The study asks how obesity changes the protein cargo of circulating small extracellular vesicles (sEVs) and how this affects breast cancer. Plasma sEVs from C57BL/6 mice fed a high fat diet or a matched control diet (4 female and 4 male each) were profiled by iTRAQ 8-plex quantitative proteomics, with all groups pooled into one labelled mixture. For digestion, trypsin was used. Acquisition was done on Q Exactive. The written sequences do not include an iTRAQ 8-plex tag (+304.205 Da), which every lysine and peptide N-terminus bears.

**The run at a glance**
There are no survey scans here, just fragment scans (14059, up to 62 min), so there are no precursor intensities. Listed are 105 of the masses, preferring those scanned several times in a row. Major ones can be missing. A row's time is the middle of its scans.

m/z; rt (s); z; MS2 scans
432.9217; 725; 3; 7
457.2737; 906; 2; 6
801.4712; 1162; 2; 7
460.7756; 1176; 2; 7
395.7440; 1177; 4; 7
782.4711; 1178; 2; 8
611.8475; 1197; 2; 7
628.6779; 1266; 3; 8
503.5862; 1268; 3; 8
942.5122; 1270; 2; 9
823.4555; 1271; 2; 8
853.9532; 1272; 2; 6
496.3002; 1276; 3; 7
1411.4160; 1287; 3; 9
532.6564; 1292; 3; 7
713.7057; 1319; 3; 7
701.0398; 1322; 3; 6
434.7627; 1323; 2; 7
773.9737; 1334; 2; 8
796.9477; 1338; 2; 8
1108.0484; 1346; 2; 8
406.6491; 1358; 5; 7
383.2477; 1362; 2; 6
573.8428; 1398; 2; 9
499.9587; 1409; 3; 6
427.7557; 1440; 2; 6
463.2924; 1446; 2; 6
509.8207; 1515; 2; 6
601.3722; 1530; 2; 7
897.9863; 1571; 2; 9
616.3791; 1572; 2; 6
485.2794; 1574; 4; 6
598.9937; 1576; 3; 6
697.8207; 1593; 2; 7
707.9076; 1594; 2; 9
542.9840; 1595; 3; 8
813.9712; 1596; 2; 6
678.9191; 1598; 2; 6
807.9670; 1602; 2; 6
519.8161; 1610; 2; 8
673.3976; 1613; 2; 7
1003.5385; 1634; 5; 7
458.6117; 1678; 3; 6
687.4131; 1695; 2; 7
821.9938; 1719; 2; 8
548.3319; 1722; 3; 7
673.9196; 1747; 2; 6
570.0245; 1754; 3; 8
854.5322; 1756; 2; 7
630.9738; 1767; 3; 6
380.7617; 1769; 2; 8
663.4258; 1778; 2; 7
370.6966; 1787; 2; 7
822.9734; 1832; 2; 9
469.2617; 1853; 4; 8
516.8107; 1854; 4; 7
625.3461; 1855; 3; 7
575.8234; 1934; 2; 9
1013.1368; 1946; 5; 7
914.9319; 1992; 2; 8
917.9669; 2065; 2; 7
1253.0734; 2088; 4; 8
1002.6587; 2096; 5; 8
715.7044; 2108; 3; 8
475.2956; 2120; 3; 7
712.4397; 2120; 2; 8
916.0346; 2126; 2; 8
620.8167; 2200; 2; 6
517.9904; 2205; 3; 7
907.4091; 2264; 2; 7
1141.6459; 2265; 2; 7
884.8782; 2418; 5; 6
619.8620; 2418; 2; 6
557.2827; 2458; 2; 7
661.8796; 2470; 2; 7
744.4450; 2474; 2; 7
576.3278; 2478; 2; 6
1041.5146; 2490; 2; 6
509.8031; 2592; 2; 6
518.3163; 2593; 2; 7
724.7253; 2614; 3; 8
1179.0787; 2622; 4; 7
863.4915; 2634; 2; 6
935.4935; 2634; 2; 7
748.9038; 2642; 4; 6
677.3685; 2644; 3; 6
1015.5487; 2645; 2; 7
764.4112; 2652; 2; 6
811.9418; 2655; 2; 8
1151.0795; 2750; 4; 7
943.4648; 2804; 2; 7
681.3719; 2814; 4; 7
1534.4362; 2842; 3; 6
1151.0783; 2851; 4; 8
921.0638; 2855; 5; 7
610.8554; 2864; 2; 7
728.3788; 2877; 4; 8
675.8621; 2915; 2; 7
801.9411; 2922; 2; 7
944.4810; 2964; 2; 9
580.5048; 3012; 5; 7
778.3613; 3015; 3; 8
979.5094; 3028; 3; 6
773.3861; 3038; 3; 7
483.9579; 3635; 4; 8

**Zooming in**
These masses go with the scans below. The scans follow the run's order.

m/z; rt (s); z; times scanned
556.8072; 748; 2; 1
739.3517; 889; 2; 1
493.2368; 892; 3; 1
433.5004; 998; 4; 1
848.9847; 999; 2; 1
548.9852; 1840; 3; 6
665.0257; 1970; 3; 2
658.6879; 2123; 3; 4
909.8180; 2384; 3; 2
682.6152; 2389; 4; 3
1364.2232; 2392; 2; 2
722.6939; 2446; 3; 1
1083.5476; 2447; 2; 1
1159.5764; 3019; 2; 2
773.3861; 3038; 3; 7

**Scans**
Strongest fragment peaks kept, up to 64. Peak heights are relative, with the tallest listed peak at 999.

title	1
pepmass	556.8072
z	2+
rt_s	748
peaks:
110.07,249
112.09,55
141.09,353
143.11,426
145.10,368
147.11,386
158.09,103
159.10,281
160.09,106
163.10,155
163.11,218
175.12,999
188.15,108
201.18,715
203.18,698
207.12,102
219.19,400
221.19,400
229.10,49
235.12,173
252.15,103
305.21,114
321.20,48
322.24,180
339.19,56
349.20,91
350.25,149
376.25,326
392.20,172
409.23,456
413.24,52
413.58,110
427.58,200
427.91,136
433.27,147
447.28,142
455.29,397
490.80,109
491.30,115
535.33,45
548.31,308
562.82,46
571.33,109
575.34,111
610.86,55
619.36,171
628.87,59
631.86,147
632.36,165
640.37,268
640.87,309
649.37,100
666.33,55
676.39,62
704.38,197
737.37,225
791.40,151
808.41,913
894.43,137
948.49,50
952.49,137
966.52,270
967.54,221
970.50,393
Rank 1: AAQEPHR
How sure: probable, 95%
Peaks accounted for: 175.12 [y1 +R], 409.23 [y3 +PH], 666.33 [y5 +QE], 737.37 [y6 +A], 376.25 [b1 +A], 447.28 [b2 +A], 575.34 [b3 +Q], 704.38 [b4 +E], 158.09 [y1-NH3], 392.20 [y3-NH3], 676.39 [a4], 110.07 [imm(H)], 112.09 [imm(R-NH3)], 305.21 [intact tag]

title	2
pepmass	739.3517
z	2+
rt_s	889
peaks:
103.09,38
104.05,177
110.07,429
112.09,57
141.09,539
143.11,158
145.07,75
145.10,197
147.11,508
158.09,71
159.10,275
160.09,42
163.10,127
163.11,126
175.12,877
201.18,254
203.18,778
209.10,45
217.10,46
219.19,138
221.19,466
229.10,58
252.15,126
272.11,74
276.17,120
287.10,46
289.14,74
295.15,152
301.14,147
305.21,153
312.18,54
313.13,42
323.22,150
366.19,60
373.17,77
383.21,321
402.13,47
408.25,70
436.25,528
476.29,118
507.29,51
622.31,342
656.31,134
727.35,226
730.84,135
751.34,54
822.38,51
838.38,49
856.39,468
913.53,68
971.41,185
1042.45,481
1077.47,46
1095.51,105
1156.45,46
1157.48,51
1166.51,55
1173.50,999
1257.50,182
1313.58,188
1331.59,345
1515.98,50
Rank 1: MADEAGSEAHR
How sure: confident, 99%
Peaks accounted for: 175.12 [y1 +R], 312.18 [y2 +H], 383.21 [y3 +A], 656.31 [y6 +GSE], 727.35 [y7 +A], 856.39 [y8 +E], 971.41 [y9 +D], 1042.45 [y10 +A], 436.25 [b1 +M], 507.29 [b2 +A], 622.31 [b3 +D], 751.34 [b4 +E], 822.38 [b5 +A], 1095.51 [b8 +GSE], 1166.51 [b9 +A], 158.09 [y1-NH3], 295.15 [y2-NH3], 366.19 [y3-NH3], 838.38 [y8-H2O], 1077.47 [b8-H2O], 408.25 [a1], 730.84 [p-NH3++], 209.10 [AH internal], 104.05 [imm(M)], 110.07 [imm(H)], 112.09 [imm(R-NH3)]

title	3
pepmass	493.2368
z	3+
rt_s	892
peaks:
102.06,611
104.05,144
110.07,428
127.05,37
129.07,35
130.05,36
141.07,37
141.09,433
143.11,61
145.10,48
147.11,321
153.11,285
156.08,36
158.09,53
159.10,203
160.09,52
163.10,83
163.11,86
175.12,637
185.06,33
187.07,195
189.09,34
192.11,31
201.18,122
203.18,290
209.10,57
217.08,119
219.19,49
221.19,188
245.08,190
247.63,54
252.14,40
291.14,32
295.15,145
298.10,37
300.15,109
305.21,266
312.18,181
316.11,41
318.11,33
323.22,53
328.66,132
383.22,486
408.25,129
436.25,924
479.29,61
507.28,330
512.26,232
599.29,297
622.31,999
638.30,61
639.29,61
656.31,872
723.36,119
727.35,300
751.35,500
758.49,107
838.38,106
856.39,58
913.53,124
The same neutral mass as scan 2, at another charge and at about the same time. The peaks in common include scan 2's b3, b4, y1, y2, y3, y6, y7 and y8.
Rank 1: MADEAGSEAHR
How sure: confident, 99%
Peaks accounted for: 175.12 [y1 +R], 312.18 [y2 +H], 383.22 [y3 +A], 192.11 [y3++], 512.26 [y4 +E], 599.29 [y5 +S], 300.15 [y5++], 656.31 [y6 +G], 328.66 [y6++], 727.35 [y7 +A], 856.39 [y8 +E], 436.25 [b1 +M], 507.28 [b2 +A], 622.31 [b3 +D], 751.35 [b4 +E], 158.09 [y1-NH3], 295.15 [y2-NH3], 247.63 [y4-H2O++], 291.14 [y5-H2O++], 638.30 [y6-H2O], 639.29 [y6-NH3], 838.38 [y8-H2O], 479.29 [a2], 129.07 [AG internal], 187.07 [AD internal], 189.09 [SE-CO internal], 209.10 [AH internal], 217.08 [SE internal], 245.08 [DE internal], 298.10 [ADE-H2O internal], 316.11 [ADE internal], 102.06 [imm(E)], 104.05 [imm(M)], 110.07 [imm(H)]

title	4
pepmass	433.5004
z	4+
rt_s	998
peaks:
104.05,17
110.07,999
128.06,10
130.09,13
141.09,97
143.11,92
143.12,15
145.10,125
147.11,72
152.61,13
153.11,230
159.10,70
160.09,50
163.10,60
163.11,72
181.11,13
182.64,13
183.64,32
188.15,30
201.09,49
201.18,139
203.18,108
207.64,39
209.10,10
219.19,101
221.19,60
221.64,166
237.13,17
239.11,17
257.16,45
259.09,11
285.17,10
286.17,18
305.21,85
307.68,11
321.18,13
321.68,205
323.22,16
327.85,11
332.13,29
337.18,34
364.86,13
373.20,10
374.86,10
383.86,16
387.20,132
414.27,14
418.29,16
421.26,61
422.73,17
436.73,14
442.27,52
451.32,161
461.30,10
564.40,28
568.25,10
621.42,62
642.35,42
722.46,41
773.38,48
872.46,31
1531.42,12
Rank 1: HAEMVHTGLK
How sure: confident, 99%
Peaks accounted for: 451.32 [y1 +K], 564.40 [y2 +L], 621.42 [y3 +G], 722.46 [y4 +T], 442.27 [b1 +H], 221.64 [b1++], 257.16 [b2++ +A], 642.35 [b3 +E], 321.68 [b3++], 773.38 [b4 +M], 387.20 [b4++], 872.46 [b5 +V], 436.73 [b5++], 337.18 [b6+++ +H], 421.26 [y5-H2O++], 414.27 [a1], 201.09 [AE internal], 237.13 [VH internal], 239.11 [HT internal], 332.13 [AEM internal], 104.05 [imm(M)], 110.07 [imm(H)], 305.21 [intact tag]

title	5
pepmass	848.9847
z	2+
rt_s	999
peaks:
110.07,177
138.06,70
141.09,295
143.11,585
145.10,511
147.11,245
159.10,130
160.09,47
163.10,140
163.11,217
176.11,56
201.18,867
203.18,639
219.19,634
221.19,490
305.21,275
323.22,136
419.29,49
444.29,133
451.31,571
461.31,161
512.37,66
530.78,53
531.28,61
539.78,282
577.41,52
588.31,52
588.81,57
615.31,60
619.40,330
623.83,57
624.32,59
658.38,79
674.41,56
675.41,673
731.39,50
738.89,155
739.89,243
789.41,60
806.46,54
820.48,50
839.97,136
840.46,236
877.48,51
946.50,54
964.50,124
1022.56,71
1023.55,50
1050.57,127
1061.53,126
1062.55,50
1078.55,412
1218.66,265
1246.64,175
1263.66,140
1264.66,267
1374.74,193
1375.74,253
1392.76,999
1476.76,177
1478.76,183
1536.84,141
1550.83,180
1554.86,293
Rank 1: RVDMASNPAK
How sure: confident, 99%
Peaks accounted for: 451.31 [y1 +K], 619.40 [y3 +PA], 820.48 [y5 +SN], 1022.56 [y7 +MA], 461.31 [b1 +R], 675.41 [b3 +VD], 806.46 [b4 +M], 877.48 [b5 +A], 964.50 [b6 +S], 1078.55 [b7 +N], 539.78 [b7++], 588.31 [b8++ +P], 1246.64 [b9 +A], 623.83 [b9++], 1218.66 [y9-H2O], 658.38 [b3-NH3], 789.41 [b4-NH3], 946.50 [b6-H2O], 1061.53 [b7-NH3], 530.78 [b7-H2O++], 531.28 [b7-NH3++], 615.31 [b9-NH3++], 1050.57 [a7], 839.97 [p-H2O++], 840.46 [p-NH3++], 305.21 [intact tag], 588.81 [b8++ 13C]

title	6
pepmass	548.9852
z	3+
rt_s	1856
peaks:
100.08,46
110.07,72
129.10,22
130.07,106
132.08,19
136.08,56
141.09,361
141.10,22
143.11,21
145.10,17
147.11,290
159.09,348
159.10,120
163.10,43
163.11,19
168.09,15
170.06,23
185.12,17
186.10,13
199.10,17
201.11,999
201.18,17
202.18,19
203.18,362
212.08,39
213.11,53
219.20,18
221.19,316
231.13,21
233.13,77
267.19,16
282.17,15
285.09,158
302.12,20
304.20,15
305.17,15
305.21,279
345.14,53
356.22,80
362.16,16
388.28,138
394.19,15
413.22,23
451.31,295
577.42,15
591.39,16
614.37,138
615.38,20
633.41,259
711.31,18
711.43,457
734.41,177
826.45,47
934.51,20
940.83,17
Rank 1: unassigned

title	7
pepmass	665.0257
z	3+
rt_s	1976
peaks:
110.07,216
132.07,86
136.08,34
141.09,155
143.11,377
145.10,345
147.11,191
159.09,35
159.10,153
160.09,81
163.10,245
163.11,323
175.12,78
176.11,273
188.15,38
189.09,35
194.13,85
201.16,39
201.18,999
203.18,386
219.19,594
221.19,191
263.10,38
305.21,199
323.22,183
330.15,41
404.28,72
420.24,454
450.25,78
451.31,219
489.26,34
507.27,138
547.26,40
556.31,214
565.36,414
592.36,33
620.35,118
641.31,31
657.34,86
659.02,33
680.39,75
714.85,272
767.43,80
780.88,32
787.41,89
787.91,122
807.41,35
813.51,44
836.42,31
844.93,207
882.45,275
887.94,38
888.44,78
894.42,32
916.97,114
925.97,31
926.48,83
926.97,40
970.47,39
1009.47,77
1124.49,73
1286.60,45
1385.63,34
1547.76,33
Rank 1: N[Deamidated]SLFDFQRN[Deamidated]NK
How sure: confident, 99%
Peaks accounted for: 451.31 [y1 +K], 565.36 [y2 +N], 680.39 [y3 +N[Deamidated]], 556.31 [y6++ +FQR], 787.41 [y10++], 420.24 [b1 +N[Deamidated]], 507.27 [b2 +S], 620.35 [b3 +L], 767.43 [b4 +F], 882.45 [b5 +D], 657.34 [b8++ +FQR], 714.85 [b9++ +N[Deamidated]], 489.26 [b2-H2O], 592.36 [a3], 659.02 [p-H2O+++], 547.26 [DFQR internal], 305.21 [intact tag], 787.91 [y10++ 13C]

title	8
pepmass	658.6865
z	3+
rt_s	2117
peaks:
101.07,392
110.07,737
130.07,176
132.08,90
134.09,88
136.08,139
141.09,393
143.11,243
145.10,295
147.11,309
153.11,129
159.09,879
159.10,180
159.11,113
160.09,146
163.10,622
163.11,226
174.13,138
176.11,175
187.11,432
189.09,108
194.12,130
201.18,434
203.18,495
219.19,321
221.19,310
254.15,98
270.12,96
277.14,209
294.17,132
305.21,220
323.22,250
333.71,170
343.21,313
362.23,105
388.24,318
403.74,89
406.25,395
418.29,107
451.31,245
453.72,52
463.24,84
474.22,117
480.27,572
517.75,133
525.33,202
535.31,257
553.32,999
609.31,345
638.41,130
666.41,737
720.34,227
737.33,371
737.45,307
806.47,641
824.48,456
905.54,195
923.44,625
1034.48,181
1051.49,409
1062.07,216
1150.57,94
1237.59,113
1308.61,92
Rank 1: TFLASVQWQEHRPA
How sure: confident, 99%
Peaks accounted for: 187.11 [y2 +PA], 343.21 [y3 +R], 480.27 [y4 +H], 609.31 [y5 +E], 923.44 [y7 +WQ], 1051.49 [y8 +Q], 1150.57 [y9 +V], 1237.59 [y10 +S], 406.25 [b1 +T], 553.32 [b2 +F], 666.41 [b3 +L], 737.45 [b4 +A], 824.48 [b5 +S], 463.24 [y4-NH3], 720.34 [y6-NH3], 453.72 [y7-NH3++], 1034.48 [y8-NH3], 517.75 [y8-NH3++], 535.31 [b2-H2O], 806.47 [b5-H2O], 905.54 [b6-H2O], 525.33 [a2], 638.41 [a3], 294.17 [HR internal], 101.07 [imm(Q)], 110.07 [imm(H)], 159.09 [imm(W)]

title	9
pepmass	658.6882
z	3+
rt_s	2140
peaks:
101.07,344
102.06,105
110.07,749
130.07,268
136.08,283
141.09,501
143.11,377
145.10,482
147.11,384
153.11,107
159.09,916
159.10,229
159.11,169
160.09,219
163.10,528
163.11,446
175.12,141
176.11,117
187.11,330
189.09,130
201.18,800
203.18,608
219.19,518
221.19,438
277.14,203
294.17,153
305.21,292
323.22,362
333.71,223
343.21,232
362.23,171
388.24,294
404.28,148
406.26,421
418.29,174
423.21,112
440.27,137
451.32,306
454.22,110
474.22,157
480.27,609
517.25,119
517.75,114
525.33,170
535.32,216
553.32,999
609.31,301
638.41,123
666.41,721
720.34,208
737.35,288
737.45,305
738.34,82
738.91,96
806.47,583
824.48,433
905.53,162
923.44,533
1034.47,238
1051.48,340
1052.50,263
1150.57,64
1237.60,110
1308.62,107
The same precursor as scan 8 and at about the same time. Recurring here: that scan's b5, y2, y3, y4, y5, y7, y9 and y10.
Rank 1: TFLASVQWQEHRPA
How sure: confident, 99%
Peaks accounted for: 187.11 [y2 +PA], 343.21 [y3 +R], 480.27 [y4 +H], 609.31 [y5 +E], 923.44 [y7 +WQ], 1150.57 [y9 +VQ], 1237.60 [y10 +S], 406.26 [b1 +T], 553.32 [b2 +F], 666.41 [b3 +L], 737.45 [b4 +A], 824.48 [b5 +S], 720.34 [y6-NH3], 1034.47 [y8-NH3], 517.25 [y8-H2O++], 517.75 [y8-NH3++], 535.32 [b2-H2O], 806.47 [b5-H2O], 905.53 [b6-H2O], 525.33 [a2], 638.41 [a3], 294.17 [HR internal], 423.21 [EHR internal], 101.07 [imm(Q)], 102.06 [imm(E)], 110.07 [imm(H)], 159.09 [imm(W)]

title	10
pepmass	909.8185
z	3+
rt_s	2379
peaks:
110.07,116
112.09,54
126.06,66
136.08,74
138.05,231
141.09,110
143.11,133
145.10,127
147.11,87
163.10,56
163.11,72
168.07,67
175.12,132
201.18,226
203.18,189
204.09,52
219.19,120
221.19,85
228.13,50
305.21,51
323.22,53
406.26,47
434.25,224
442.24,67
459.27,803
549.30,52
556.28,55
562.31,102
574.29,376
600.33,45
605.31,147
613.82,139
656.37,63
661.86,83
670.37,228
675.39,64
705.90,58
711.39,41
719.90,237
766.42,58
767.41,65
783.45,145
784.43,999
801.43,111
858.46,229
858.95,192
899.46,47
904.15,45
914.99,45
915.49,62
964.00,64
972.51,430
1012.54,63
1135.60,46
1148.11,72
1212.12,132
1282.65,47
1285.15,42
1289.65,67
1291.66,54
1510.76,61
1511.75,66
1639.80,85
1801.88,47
Rank 1: EGAIHREELVYNLDPLN[Deamidated]NLGR
How sure: confident, 99%
Peaks accounted for: 175.12 [y1 +R], 459.27 [y4 +NLG], 574.29 [y5 +N[Deamidated]], 784.43 [y7 +PL], 899.46 [y8 +D], 1012.54 [y9 +L], 1289.65 [y11 +YN], 434.25 [b1 +E], 562.31 [b3 +GA], 549.30 [b7++], 613.82 [b8++ +E], 670.37 [b9++ +L], 719.90 [b10++ +V], 801.43 [b11++ +Y], 858.46 [b12++ +N], 914.99 [b13++ +L], 972.51 [b14++ +D], 442.24 [y4-NH3], 767.41 [y7-NH3], 605.31 [b8-NH3++], 661.86 [b9-NH3++], 711.39 [b10-NH3++], 964.00 [b14-NH3++], 406.26 [a1], 904.15 [p-NH3+++], 228.13 [NL internal], 110.07 [imm(H)], 112.09 [imm(R-NH3)], 136.08 [imm(Y)], 915.49 [b13++ 13C]

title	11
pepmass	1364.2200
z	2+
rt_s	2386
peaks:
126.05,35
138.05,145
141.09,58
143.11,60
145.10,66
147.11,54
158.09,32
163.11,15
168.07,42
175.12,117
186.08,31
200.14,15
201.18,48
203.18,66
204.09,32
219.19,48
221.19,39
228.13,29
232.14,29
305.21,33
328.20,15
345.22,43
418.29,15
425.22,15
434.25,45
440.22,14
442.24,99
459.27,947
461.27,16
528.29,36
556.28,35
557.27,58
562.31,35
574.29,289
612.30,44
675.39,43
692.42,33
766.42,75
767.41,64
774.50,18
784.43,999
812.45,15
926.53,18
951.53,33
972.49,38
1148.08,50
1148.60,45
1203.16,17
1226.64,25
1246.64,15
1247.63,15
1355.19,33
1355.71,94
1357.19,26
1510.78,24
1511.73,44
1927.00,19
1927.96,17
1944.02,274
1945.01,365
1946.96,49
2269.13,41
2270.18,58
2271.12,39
The same neutral mass as scan 10, in a different charge state and at about the same time. The peaks in common include that scan's b1, b3, y1, y4, y5 and y7.
Rank 1: EGAIHREELVYNLDPLN[Deamidated]NLGR
How sure: confident, 98%
Peaks accounted for: 175.12 [y1 +R], 232.14 [y2 +G], 345.22 [y3 +L], 459.27 [y4 +N], 574.29 [y5 +N[Deamidated]], 784.43 [y7 +PL], 434.25 [b1 +E], 562.31 [b3 +GA], 675.39 [b4 +I], 812.45 [b5 +H], 1226.64 [b8 +REE], 1944.02 [b14], 158.09 [y1-NH3], 328.20 [y3-NH3], 442.24 [y4-NH3], 557.27 [y5-NH3], 767.41 [y7-NH3], 951.53 [b6-NH3], 1355.71 [p-NH3++], 200.14 [NL-CO internal], 228.13 [NL internal], 305.21 [intact tag], 1945.01 [b14 13C]

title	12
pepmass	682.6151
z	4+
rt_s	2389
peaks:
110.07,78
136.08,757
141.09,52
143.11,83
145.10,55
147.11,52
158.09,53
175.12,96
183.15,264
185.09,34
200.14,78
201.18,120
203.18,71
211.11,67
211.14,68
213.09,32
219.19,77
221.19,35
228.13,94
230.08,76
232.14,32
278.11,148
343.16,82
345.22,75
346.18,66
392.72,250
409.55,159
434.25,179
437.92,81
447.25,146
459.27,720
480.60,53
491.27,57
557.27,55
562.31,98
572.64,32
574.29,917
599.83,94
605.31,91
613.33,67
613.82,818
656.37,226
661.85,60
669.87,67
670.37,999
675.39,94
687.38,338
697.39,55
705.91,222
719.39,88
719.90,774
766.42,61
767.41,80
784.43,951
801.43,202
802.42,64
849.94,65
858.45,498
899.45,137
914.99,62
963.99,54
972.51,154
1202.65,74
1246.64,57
The same neutral mass as scan 10, at another charge and at about the same time. Recurring here: scan 10's b12++, b13++, b14++, y1, y4, y5, y7 and y8.
Rank 1: EGAIHREELVYNLDPLN[Deamidated]NLGR
How sure: probable, 95%
Peaks accounted for: 175.12 [y1 +R], 232.14 [y2 +G], 345.22 [y3 +L], 459.27 [y4 +N], 574.29 [y5 +N[Deamidated]], 687.38 [y6 +L], 784.43 [y7 +P], 392.72 [y7++], 899.45 [y8 +D], 434.25 [b1 +E], 491.27 [b2 +G], 562.31 [b3 +A], 675.39 [b4 +I], 613.82 [b8++], 409.55 [b8+++], 670.37 [b9++ +L], 447.25 [b9+++], 719.90 [b10++ +V], 801.43 [b11++ +Y], 858.45 [b12++ +N], 572.64 [b12+++], 914.99 [b13++ +L], 972.51 [b14++ +D], 158.09 [y1-NH3], 557.27 [y5-NH3], 767.41 [y7-NH3], 605.31 [b8-NH3++], 661.85 [b9-NH3++], 849.94 [b12-NH3++], 963.99 [b14-NH3++], 183.15 [PL-CO internal], 185.09 [DP-CO internal], 200.14 [NL-CO internal], 211.14 [PL internal], 213.09 [DP internal], 228.13 [NL internal], 230.08 [N[Deamidated]N internal], 278.11 [YN internal], 343.16 [NLD internal], 110.07 [imm(H)], 136.08 [imm(Y)]

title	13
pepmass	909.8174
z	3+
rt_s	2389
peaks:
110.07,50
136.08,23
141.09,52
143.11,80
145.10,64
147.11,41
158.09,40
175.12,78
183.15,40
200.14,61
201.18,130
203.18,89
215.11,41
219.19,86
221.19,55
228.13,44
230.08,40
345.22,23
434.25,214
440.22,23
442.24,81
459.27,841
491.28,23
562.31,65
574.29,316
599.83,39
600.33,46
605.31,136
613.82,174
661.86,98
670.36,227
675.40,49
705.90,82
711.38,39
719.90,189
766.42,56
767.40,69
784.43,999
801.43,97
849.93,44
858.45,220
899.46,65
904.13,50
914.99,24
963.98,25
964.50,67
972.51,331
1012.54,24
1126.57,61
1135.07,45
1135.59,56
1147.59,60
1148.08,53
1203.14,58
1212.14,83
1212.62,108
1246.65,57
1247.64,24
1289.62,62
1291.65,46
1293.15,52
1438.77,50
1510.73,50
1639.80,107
Same neutral mass as scan 12, at another charge and at about the same time. Shared peaks include that scan's b13++, b14++, y1, y3, y4, y5, y7 and y8.
Rank 1: EGAIHREELVYNLDPLN[Deamidated]NLGR
How sure: confident, 98%
Peaks accounted for: 175.12 [y1 +R], 345.22 [y3 +LG], 459.27 [y4 +N], 574.29 [y5 +N[Deamidated]], 784.43 [y7 +PL], 899.46 [y8 +D], 1012.54 [y9 +L], 1126.57 [y10 +N], 1289.62 [y11 +Y], 1147.59 [y20++], 434.25 [b1 +E], 491.28 [b2 +G], 562.31 [b3 +A], 675.40 [b4 +I], 613.82 [b8++], 670.36 [b9++ +L], 1438.77 [b10 +V], 719.90 [b10++], 801.43 [b11++ +Y], 858.45 [b12++ +N], 914.99 [b13++ +L], 972.51 [b14++ +D], 158.09 [y1-NH3], 215.11 [y2-NH3], 442.24 [y4-NH3], 767.40 [y7-NH3], 605.31 [b8-NH3++], 661.86 [b9-NH3++], 711.38 [b10-NH3++], 849.93 [b12-NH3++], 963.98 [b14-NH3++], 904.13 [p-NH3+++], 200.14 [NL-CO internal], 228.13 [NL internal], 230.08 [N[Deamidated]N internal], 110.07 [imm(H)], 136.08 [imm(Y)]

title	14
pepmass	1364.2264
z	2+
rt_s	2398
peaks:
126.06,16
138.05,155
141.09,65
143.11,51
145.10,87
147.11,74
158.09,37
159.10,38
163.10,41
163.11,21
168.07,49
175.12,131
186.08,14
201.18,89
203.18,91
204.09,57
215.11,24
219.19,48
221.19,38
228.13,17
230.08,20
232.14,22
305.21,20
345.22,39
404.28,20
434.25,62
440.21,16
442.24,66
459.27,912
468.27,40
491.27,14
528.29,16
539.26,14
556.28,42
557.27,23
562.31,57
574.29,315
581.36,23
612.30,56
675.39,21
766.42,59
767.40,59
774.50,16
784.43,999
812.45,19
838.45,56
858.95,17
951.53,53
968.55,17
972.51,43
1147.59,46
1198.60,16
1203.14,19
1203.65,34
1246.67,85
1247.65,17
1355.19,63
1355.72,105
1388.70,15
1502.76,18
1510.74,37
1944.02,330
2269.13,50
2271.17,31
The same neutral mass as scan 10, in a different charge state and at about the same time. The peaks in common include that scan's b1, b3, b14++, y1, y4, y5 and y7.
Rank 1: EGAIHREELVYNLDPLN[Deamidated]NLGR
How sure: confident, 99%
Peaks accounted for: 175.12 [y1 +R], 232.14 [y2 +G], 345.22 [y3 +L], 459.27 [y4 +N], 574.29 [y5 +N[Deamidated]], 784.43 [y7 +PL], 1388.70 [y12], 1147.59 [y20++], 434.25 [b1 +E], 491.27 [b2 +G], 562.31 [b3 +A], 675.39 [b4 +I], 812.45 [b5 +H], 968.55 [b6 +R], 1944.02 [b14], 972.51 [b14++], 158.09 [y1-NH3], 215.11 [y2-NH3], 442.24 [y4-NH3], 557.27 [y5-NH3], 767.40 [y7-NH3], 951.53 [b6-NH3], 1355.19 [p-H2O++], 1355.72 [p-NH3++], 228.13 [NL internal], 230.08 [N[Deamidated]N internal], 440.21 [NLDP internal], 305.21 [intact tag]

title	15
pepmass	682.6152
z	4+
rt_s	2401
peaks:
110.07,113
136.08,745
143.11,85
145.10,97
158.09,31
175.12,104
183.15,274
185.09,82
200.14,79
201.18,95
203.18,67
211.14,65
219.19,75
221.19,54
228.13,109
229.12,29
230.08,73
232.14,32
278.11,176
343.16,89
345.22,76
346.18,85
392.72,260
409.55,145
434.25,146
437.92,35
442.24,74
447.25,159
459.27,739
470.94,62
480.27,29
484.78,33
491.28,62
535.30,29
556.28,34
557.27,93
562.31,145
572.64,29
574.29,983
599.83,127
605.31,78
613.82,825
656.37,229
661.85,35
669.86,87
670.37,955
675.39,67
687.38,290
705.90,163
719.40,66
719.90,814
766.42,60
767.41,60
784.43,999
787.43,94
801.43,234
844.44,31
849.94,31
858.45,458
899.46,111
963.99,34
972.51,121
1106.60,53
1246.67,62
The same precursor as scan 12 and at about the same time. Shared peaks include scan 12's y2, y3, y4, y5, y6, y7, y7++ and y8.
Rank 1: EGAIHREELVYNLDPLN[Deamidated]NLGR
How sure: confident, 99%
Peaks accounted for: 175.12 [y1 +R], 232.14 [y2 +G], 345.22 [y3 +L], 459.27 [y4 +N], 574.29 [y5 +N[Deamidated]], 687.38 [y6 +L], 784.43 [y7 +P], 392.72 [y7++], 899.46 [y8 +D], 434.25 [b1 +E], 491.28 [b2 +G], 562.31 [b3 +A], 675.39 [b4 +I], 484.78 [b6++ +HR], 613.82 [b8++ +EE], 409.55 [b8+++], 670.37 [b9++ +L], 447.25 [b9+++], 719.90 [b10++ +V], 480.27 [b10+++], 801.43 [b11++ +Y], 858.45 [b12++ +N], 572.64 [b12+++], 972.51 [b14++ +LD], 158.09 [y1-NH3], 442.24 [y4-NH3], 557.27 [y5-NH3], 767.41 [y7-NH3], 605.31 [b8-NH3++], 661.85 [b9-NH3++], 849.94 [b12-NH3++], 963.99 [b14-NH3++], 183.15 [PL-CO internal], 200.14 [NL-CO internal], 211.14 [PL internal], 228.13 [NL internal], 229.12 [LD internal], 230.08 [N[Deamidated]N internal], 278.11 [YN internal], 343.16 [NLD internal], 110.07 [imm(H)], 136.08 [imm(Y)]

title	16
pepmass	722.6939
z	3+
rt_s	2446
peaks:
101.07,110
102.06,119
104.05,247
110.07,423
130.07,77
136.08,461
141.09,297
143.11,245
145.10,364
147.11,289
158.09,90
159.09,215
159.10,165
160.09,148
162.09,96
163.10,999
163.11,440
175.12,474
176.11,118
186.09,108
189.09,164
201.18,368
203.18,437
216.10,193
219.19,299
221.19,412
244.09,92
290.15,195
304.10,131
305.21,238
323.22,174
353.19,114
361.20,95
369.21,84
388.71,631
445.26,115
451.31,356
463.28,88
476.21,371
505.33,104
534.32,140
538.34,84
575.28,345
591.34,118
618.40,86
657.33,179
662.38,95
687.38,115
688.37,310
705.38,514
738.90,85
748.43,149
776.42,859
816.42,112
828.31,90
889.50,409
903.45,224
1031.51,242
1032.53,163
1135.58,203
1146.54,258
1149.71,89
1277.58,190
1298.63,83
Rank 1: GTAGNALMDGASQLVGEN[Deamidated]R
How sure: confident, 99%
Peaks accounted for: 175.12 [y1 +R], 290.15 [y2 +N[Deamidated]], 476.21 [y4 +GE], 575.28 [y5 +V], 688.37 [y6 +L], 816.42 [y7 +Q], 903.45 [y8 +S], 1031.51 [y10 +GA], 1146.54 [y11 +D], 1277.58 [y12 +M], 463.28 [b2 +GT], 534.32 [b3 +A], 591.34 [b4 +G], 705.38 [b5 +N], 776.42 [b6 +A], 889.50 [b7 +L], 1135.58 [b9 +MD], 158.09 [y1-NH3], 687.38 [b5-H2O], 748.43 [a6], 216.10 [GAS internal], 244.09 [DGA internal], 304.10 [MDG internal], 101.07 [imm(Q)], 102.06 [imm(E)], 104.05 [imm(M)]

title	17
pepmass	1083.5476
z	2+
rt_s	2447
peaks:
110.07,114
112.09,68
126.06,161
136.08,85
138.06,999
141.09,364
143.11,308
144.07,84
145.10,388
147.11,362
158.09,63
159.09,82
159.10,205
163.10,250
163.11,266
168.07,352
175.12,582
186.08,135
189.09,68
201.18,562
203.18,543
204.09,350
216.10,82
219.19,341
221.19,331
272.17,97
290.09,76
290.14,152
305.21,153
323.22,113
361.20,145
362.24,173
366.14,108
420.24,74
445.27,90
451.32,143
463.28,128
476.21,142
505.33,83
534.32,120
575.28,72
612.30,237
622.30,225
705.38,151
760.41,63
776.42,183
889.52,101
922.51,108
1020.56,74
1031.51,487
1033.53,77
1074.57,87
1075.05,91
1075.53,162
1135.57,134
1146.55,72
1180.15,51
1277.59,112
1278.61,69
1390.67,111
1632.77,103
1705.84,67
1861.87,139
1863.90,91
The same neutral mass as scan 16, in a different charge state and at about the same time. Shared peaks include that scan's b9, y1, y2, y4, y5, y10, y11 and y12.
Rank 1: GTAGNALMDGASQLVGEN[Deamidated]R
How sure: probable, 90%
Peaks accounted for: 175.12 [y1 +R], 290.14 [y2 +N[Deamidated]], 476.21 [y4 +GE], 575.28 [y5 +V], 1031.51 [y10], 1146.55 [y11 +D], 1277.59 [y12 +M], 1390.67 [y13 +L], 1632.77 [y16 +GNA], 362.24 [b1 +G], 463.28 [b2 +T], 534.32 [b3 +A], 705.38 [b5 +GN], 776.42 [b6 +A], 889.52 [b7 +L], 1020.56 [b8 +M], 1135.57 [b9 +D], 158.09 [y1-NH3], 445.27 [b2-H2O], 216.10 [GAS internal], 112.09 [imm(R-NH3)]

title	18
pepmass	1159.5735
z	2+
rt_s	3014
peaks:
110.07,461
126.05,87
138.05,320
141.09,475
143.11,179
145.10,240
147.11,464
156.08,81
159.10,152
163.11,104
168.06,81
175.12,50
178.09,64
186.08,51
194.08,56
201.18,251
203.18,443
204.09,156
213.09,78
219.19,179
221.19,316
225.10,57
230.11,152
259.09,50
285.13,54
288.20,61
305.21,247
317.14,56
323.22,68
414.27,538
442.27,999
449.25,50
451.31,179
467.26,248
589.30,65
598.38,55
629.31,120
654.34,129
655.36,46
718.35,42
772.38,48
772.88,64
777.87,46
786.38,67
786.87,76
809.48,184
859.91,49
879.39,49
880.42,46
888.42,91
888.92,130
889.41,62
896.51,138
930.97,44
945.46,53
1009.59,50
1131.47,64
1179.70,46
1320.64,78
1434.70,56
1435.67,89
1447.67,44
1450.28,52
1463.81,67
Rank 1: HPDLSGFFDNHFGLISPN
How sure: confident, 99%
Peaks accounted for: 230.11 [y2 +PN], 317.14 [y3 +S], 442.27 [b1 +H], 654.34 [b3 +PD], 1320.64 [b9], 1434.70 [b10 +N], 786.38 [b11++ +H], 859.91 [b12++ +F], 888.42 [b13++ +G], 213.09 [y2-NH3], 1447.67 [y13-NH3], 777.87 [b11-NH3++], 414.27 [a1], 110.07 [imm(H)], 786.87 [b11++ 13C], 888.92 [b13++ 13C]

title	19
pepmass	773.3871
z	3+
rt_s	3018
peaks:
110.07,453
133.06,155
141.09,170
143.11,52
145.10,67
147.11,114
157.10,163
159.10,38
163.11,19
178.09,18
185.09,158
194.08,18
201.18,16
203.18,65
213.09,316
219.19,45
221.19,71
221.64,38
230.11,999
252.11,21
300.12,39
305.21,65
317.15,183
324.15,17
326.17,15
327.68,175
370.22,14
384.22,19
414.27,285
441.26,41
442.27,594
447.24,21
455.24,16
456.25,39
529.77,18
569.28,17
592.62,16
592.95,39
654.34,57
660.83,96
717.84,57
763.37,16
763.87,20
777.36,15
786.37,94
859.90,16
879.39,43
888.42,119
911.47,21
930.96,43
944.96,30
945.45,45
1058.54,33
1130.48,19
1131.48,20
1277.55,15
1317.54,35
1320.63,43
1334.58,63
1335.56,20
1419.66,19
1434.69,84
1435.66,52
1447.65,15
The same neutral mass as scan 18, at another charge and at about the same time. Recurring here: that scan's b3, b9, b10, b11++, b12++, b13++, y2 and y3.
Rank 1: HPDLSGFFDNHFGLISPN
How sure: confident, 99%
Peaks accounted for: 133.06 [y1 +N], 230.11 [y2 +P], 317.15 [y3 +S], 442.27 [b1 +H], 221.64 [b1++], 654.34 [b3 +PD], 327.68 [b3++], 384.22 [b4++ +L], 911.47 [b6 +SG], 456.25 [b6++], 1058.54 [b7 +F], 529.77 [b7++], 1320.63 [b9 +FD], 660.83 [b9++], 1434.69 [b10 +N], 717.84 [b10++], 786.37 [b11++ +H], 859.90 [b12++ +F], 888.42 [b13++ +G], 944.96 [b14++ +L], 213.09 [y2-NH3], 300.12 [y3-NH3], 1447.65 [y13-NH3], 447.24 [b6-H2O++], 777.36 [b11-H2O++], 414.27 [a1], 157.10 [SP-CO internal], 185.09 [SP internal], 110.07 [imm(H)], 305.21 [intact tag], 945.45 [b14++ 13C]

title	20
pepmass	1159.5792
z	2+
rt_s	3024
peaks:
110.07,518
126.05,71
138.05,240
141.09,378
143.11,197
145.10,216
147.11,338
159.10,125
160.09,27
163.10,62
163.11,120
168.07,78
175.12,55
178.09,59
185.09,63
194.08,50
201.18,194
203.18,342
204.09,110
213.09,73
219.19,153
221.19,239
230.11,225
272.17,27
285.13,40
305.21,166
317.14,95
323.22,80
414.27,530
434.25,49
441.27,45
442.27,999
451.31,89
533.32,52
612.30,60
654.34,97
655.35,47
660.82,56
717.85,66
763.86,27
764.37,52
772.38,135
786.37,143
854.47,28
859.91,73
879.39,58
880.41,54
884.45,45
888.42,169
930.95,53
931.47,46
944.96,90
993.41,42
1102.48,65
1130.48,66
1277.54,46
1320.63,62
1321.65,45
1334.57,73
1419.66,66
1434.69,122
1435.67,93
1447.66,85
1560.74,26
The same neutral mass as scan 19, in a different charge state and at about the same time. Shared peaks include that scan's b10, b10++, b11++, b12++, b13++, b14++, y2 and y3.
Rank 1: HPDLSGFFDNHFGLISPN
How sure: confident, 99%
Peaks accounted for: 230.11 [y2 +PN], 317.14 [y3 +S], 884.45 [y8], 442.27 [b1 +H], 654.34 [b3 +PD], 854.47 [b5 +LS], 1320.63 [b9], 660.82 [b9++], 1434.69 [b10 +N], 717.85 [b10++], 786.37 [b11++ +H], 859.91 [b12++ +F], 888.42 [b13++ +G], 944.96 [b14++ +L], 213.09 [y2-NH3], 1447.66 [y13-NH3], 414.27 [a1], 185.09 [SP internal], 285.13 [HF internal], 110.07 [imm(H)], 305.21 [intact tag]

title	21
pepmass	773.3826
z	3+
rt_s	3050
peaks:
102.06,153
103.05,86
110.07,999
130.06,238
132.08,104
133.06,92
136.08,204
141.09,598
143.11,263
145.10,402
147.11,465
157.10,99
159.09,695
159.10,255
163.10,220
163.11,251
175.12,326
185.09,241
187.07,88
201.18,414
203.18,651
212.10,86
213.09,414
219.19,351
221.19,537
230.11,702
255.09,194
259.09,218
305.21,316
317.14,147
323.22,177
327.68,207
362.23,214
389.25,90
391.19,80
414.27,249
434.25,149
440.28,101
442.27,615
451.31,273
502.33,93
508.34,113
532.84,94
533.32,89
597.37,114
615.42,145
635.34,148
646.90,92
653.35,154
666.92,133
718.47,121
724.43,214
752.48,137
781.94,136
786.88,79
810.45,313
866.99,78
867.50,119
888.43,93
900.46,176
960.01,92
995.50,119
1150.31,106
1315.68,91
The same neutral mass as scan 18, in a different charge state. Shared peaks include that scan's b1, b13++, y2 and y3.
Rank 1: HPDLSGFFDNHFGLISPN
How sure: likely, 65%
Could also be: another sequence or form - unlikely, 35%
Peaks accounted for: 133.06 [y1 +N], 230.11 [y2 +P], 317.14 [y3 +S], 442.27 [b1 +H], 327.68 [b3++ +PD], 888.43 [b13++], 212.10 [y2-H2O], 213.09 [y2-NH3], 414.27 [a1], 110.07 [imm(H)]

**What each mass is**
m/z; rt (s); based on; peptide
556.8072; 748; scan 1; AAQEPHR
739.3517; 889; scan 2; MADEAGSEAHR
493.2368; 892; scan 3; MADEAGSEAHR
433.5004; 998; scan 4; HAEMVHTGLK
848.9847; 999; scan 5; RVDMASNPAK
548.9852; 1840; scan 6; no label
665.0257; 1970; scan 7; N[Deamidated]SLFDFQRN[Deamidated]NK
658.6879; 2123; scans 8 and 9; TFLASVQWQEHRPA
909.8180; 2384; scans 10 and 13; EGAIHREELVYNLDPLN[Deamidated]NLGR
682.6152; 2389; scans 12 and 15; EGAIHREELVYNLDPLN[Deamidated]NLGR
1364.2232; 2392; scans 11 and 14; EGAIHREELVYNLDPLN[Deamidated]NLGR
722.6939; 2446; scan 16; GTAGNALMDGASQLVGEN[Deamidated]R
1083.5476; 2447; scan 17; GTAGNALMDGASQLVGEN[Deamidated]R
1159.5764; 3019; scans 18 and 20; HPDLSGFFDNHFGLISPN
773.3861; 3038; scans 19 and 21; HPDLSGFFDNHFGLISPN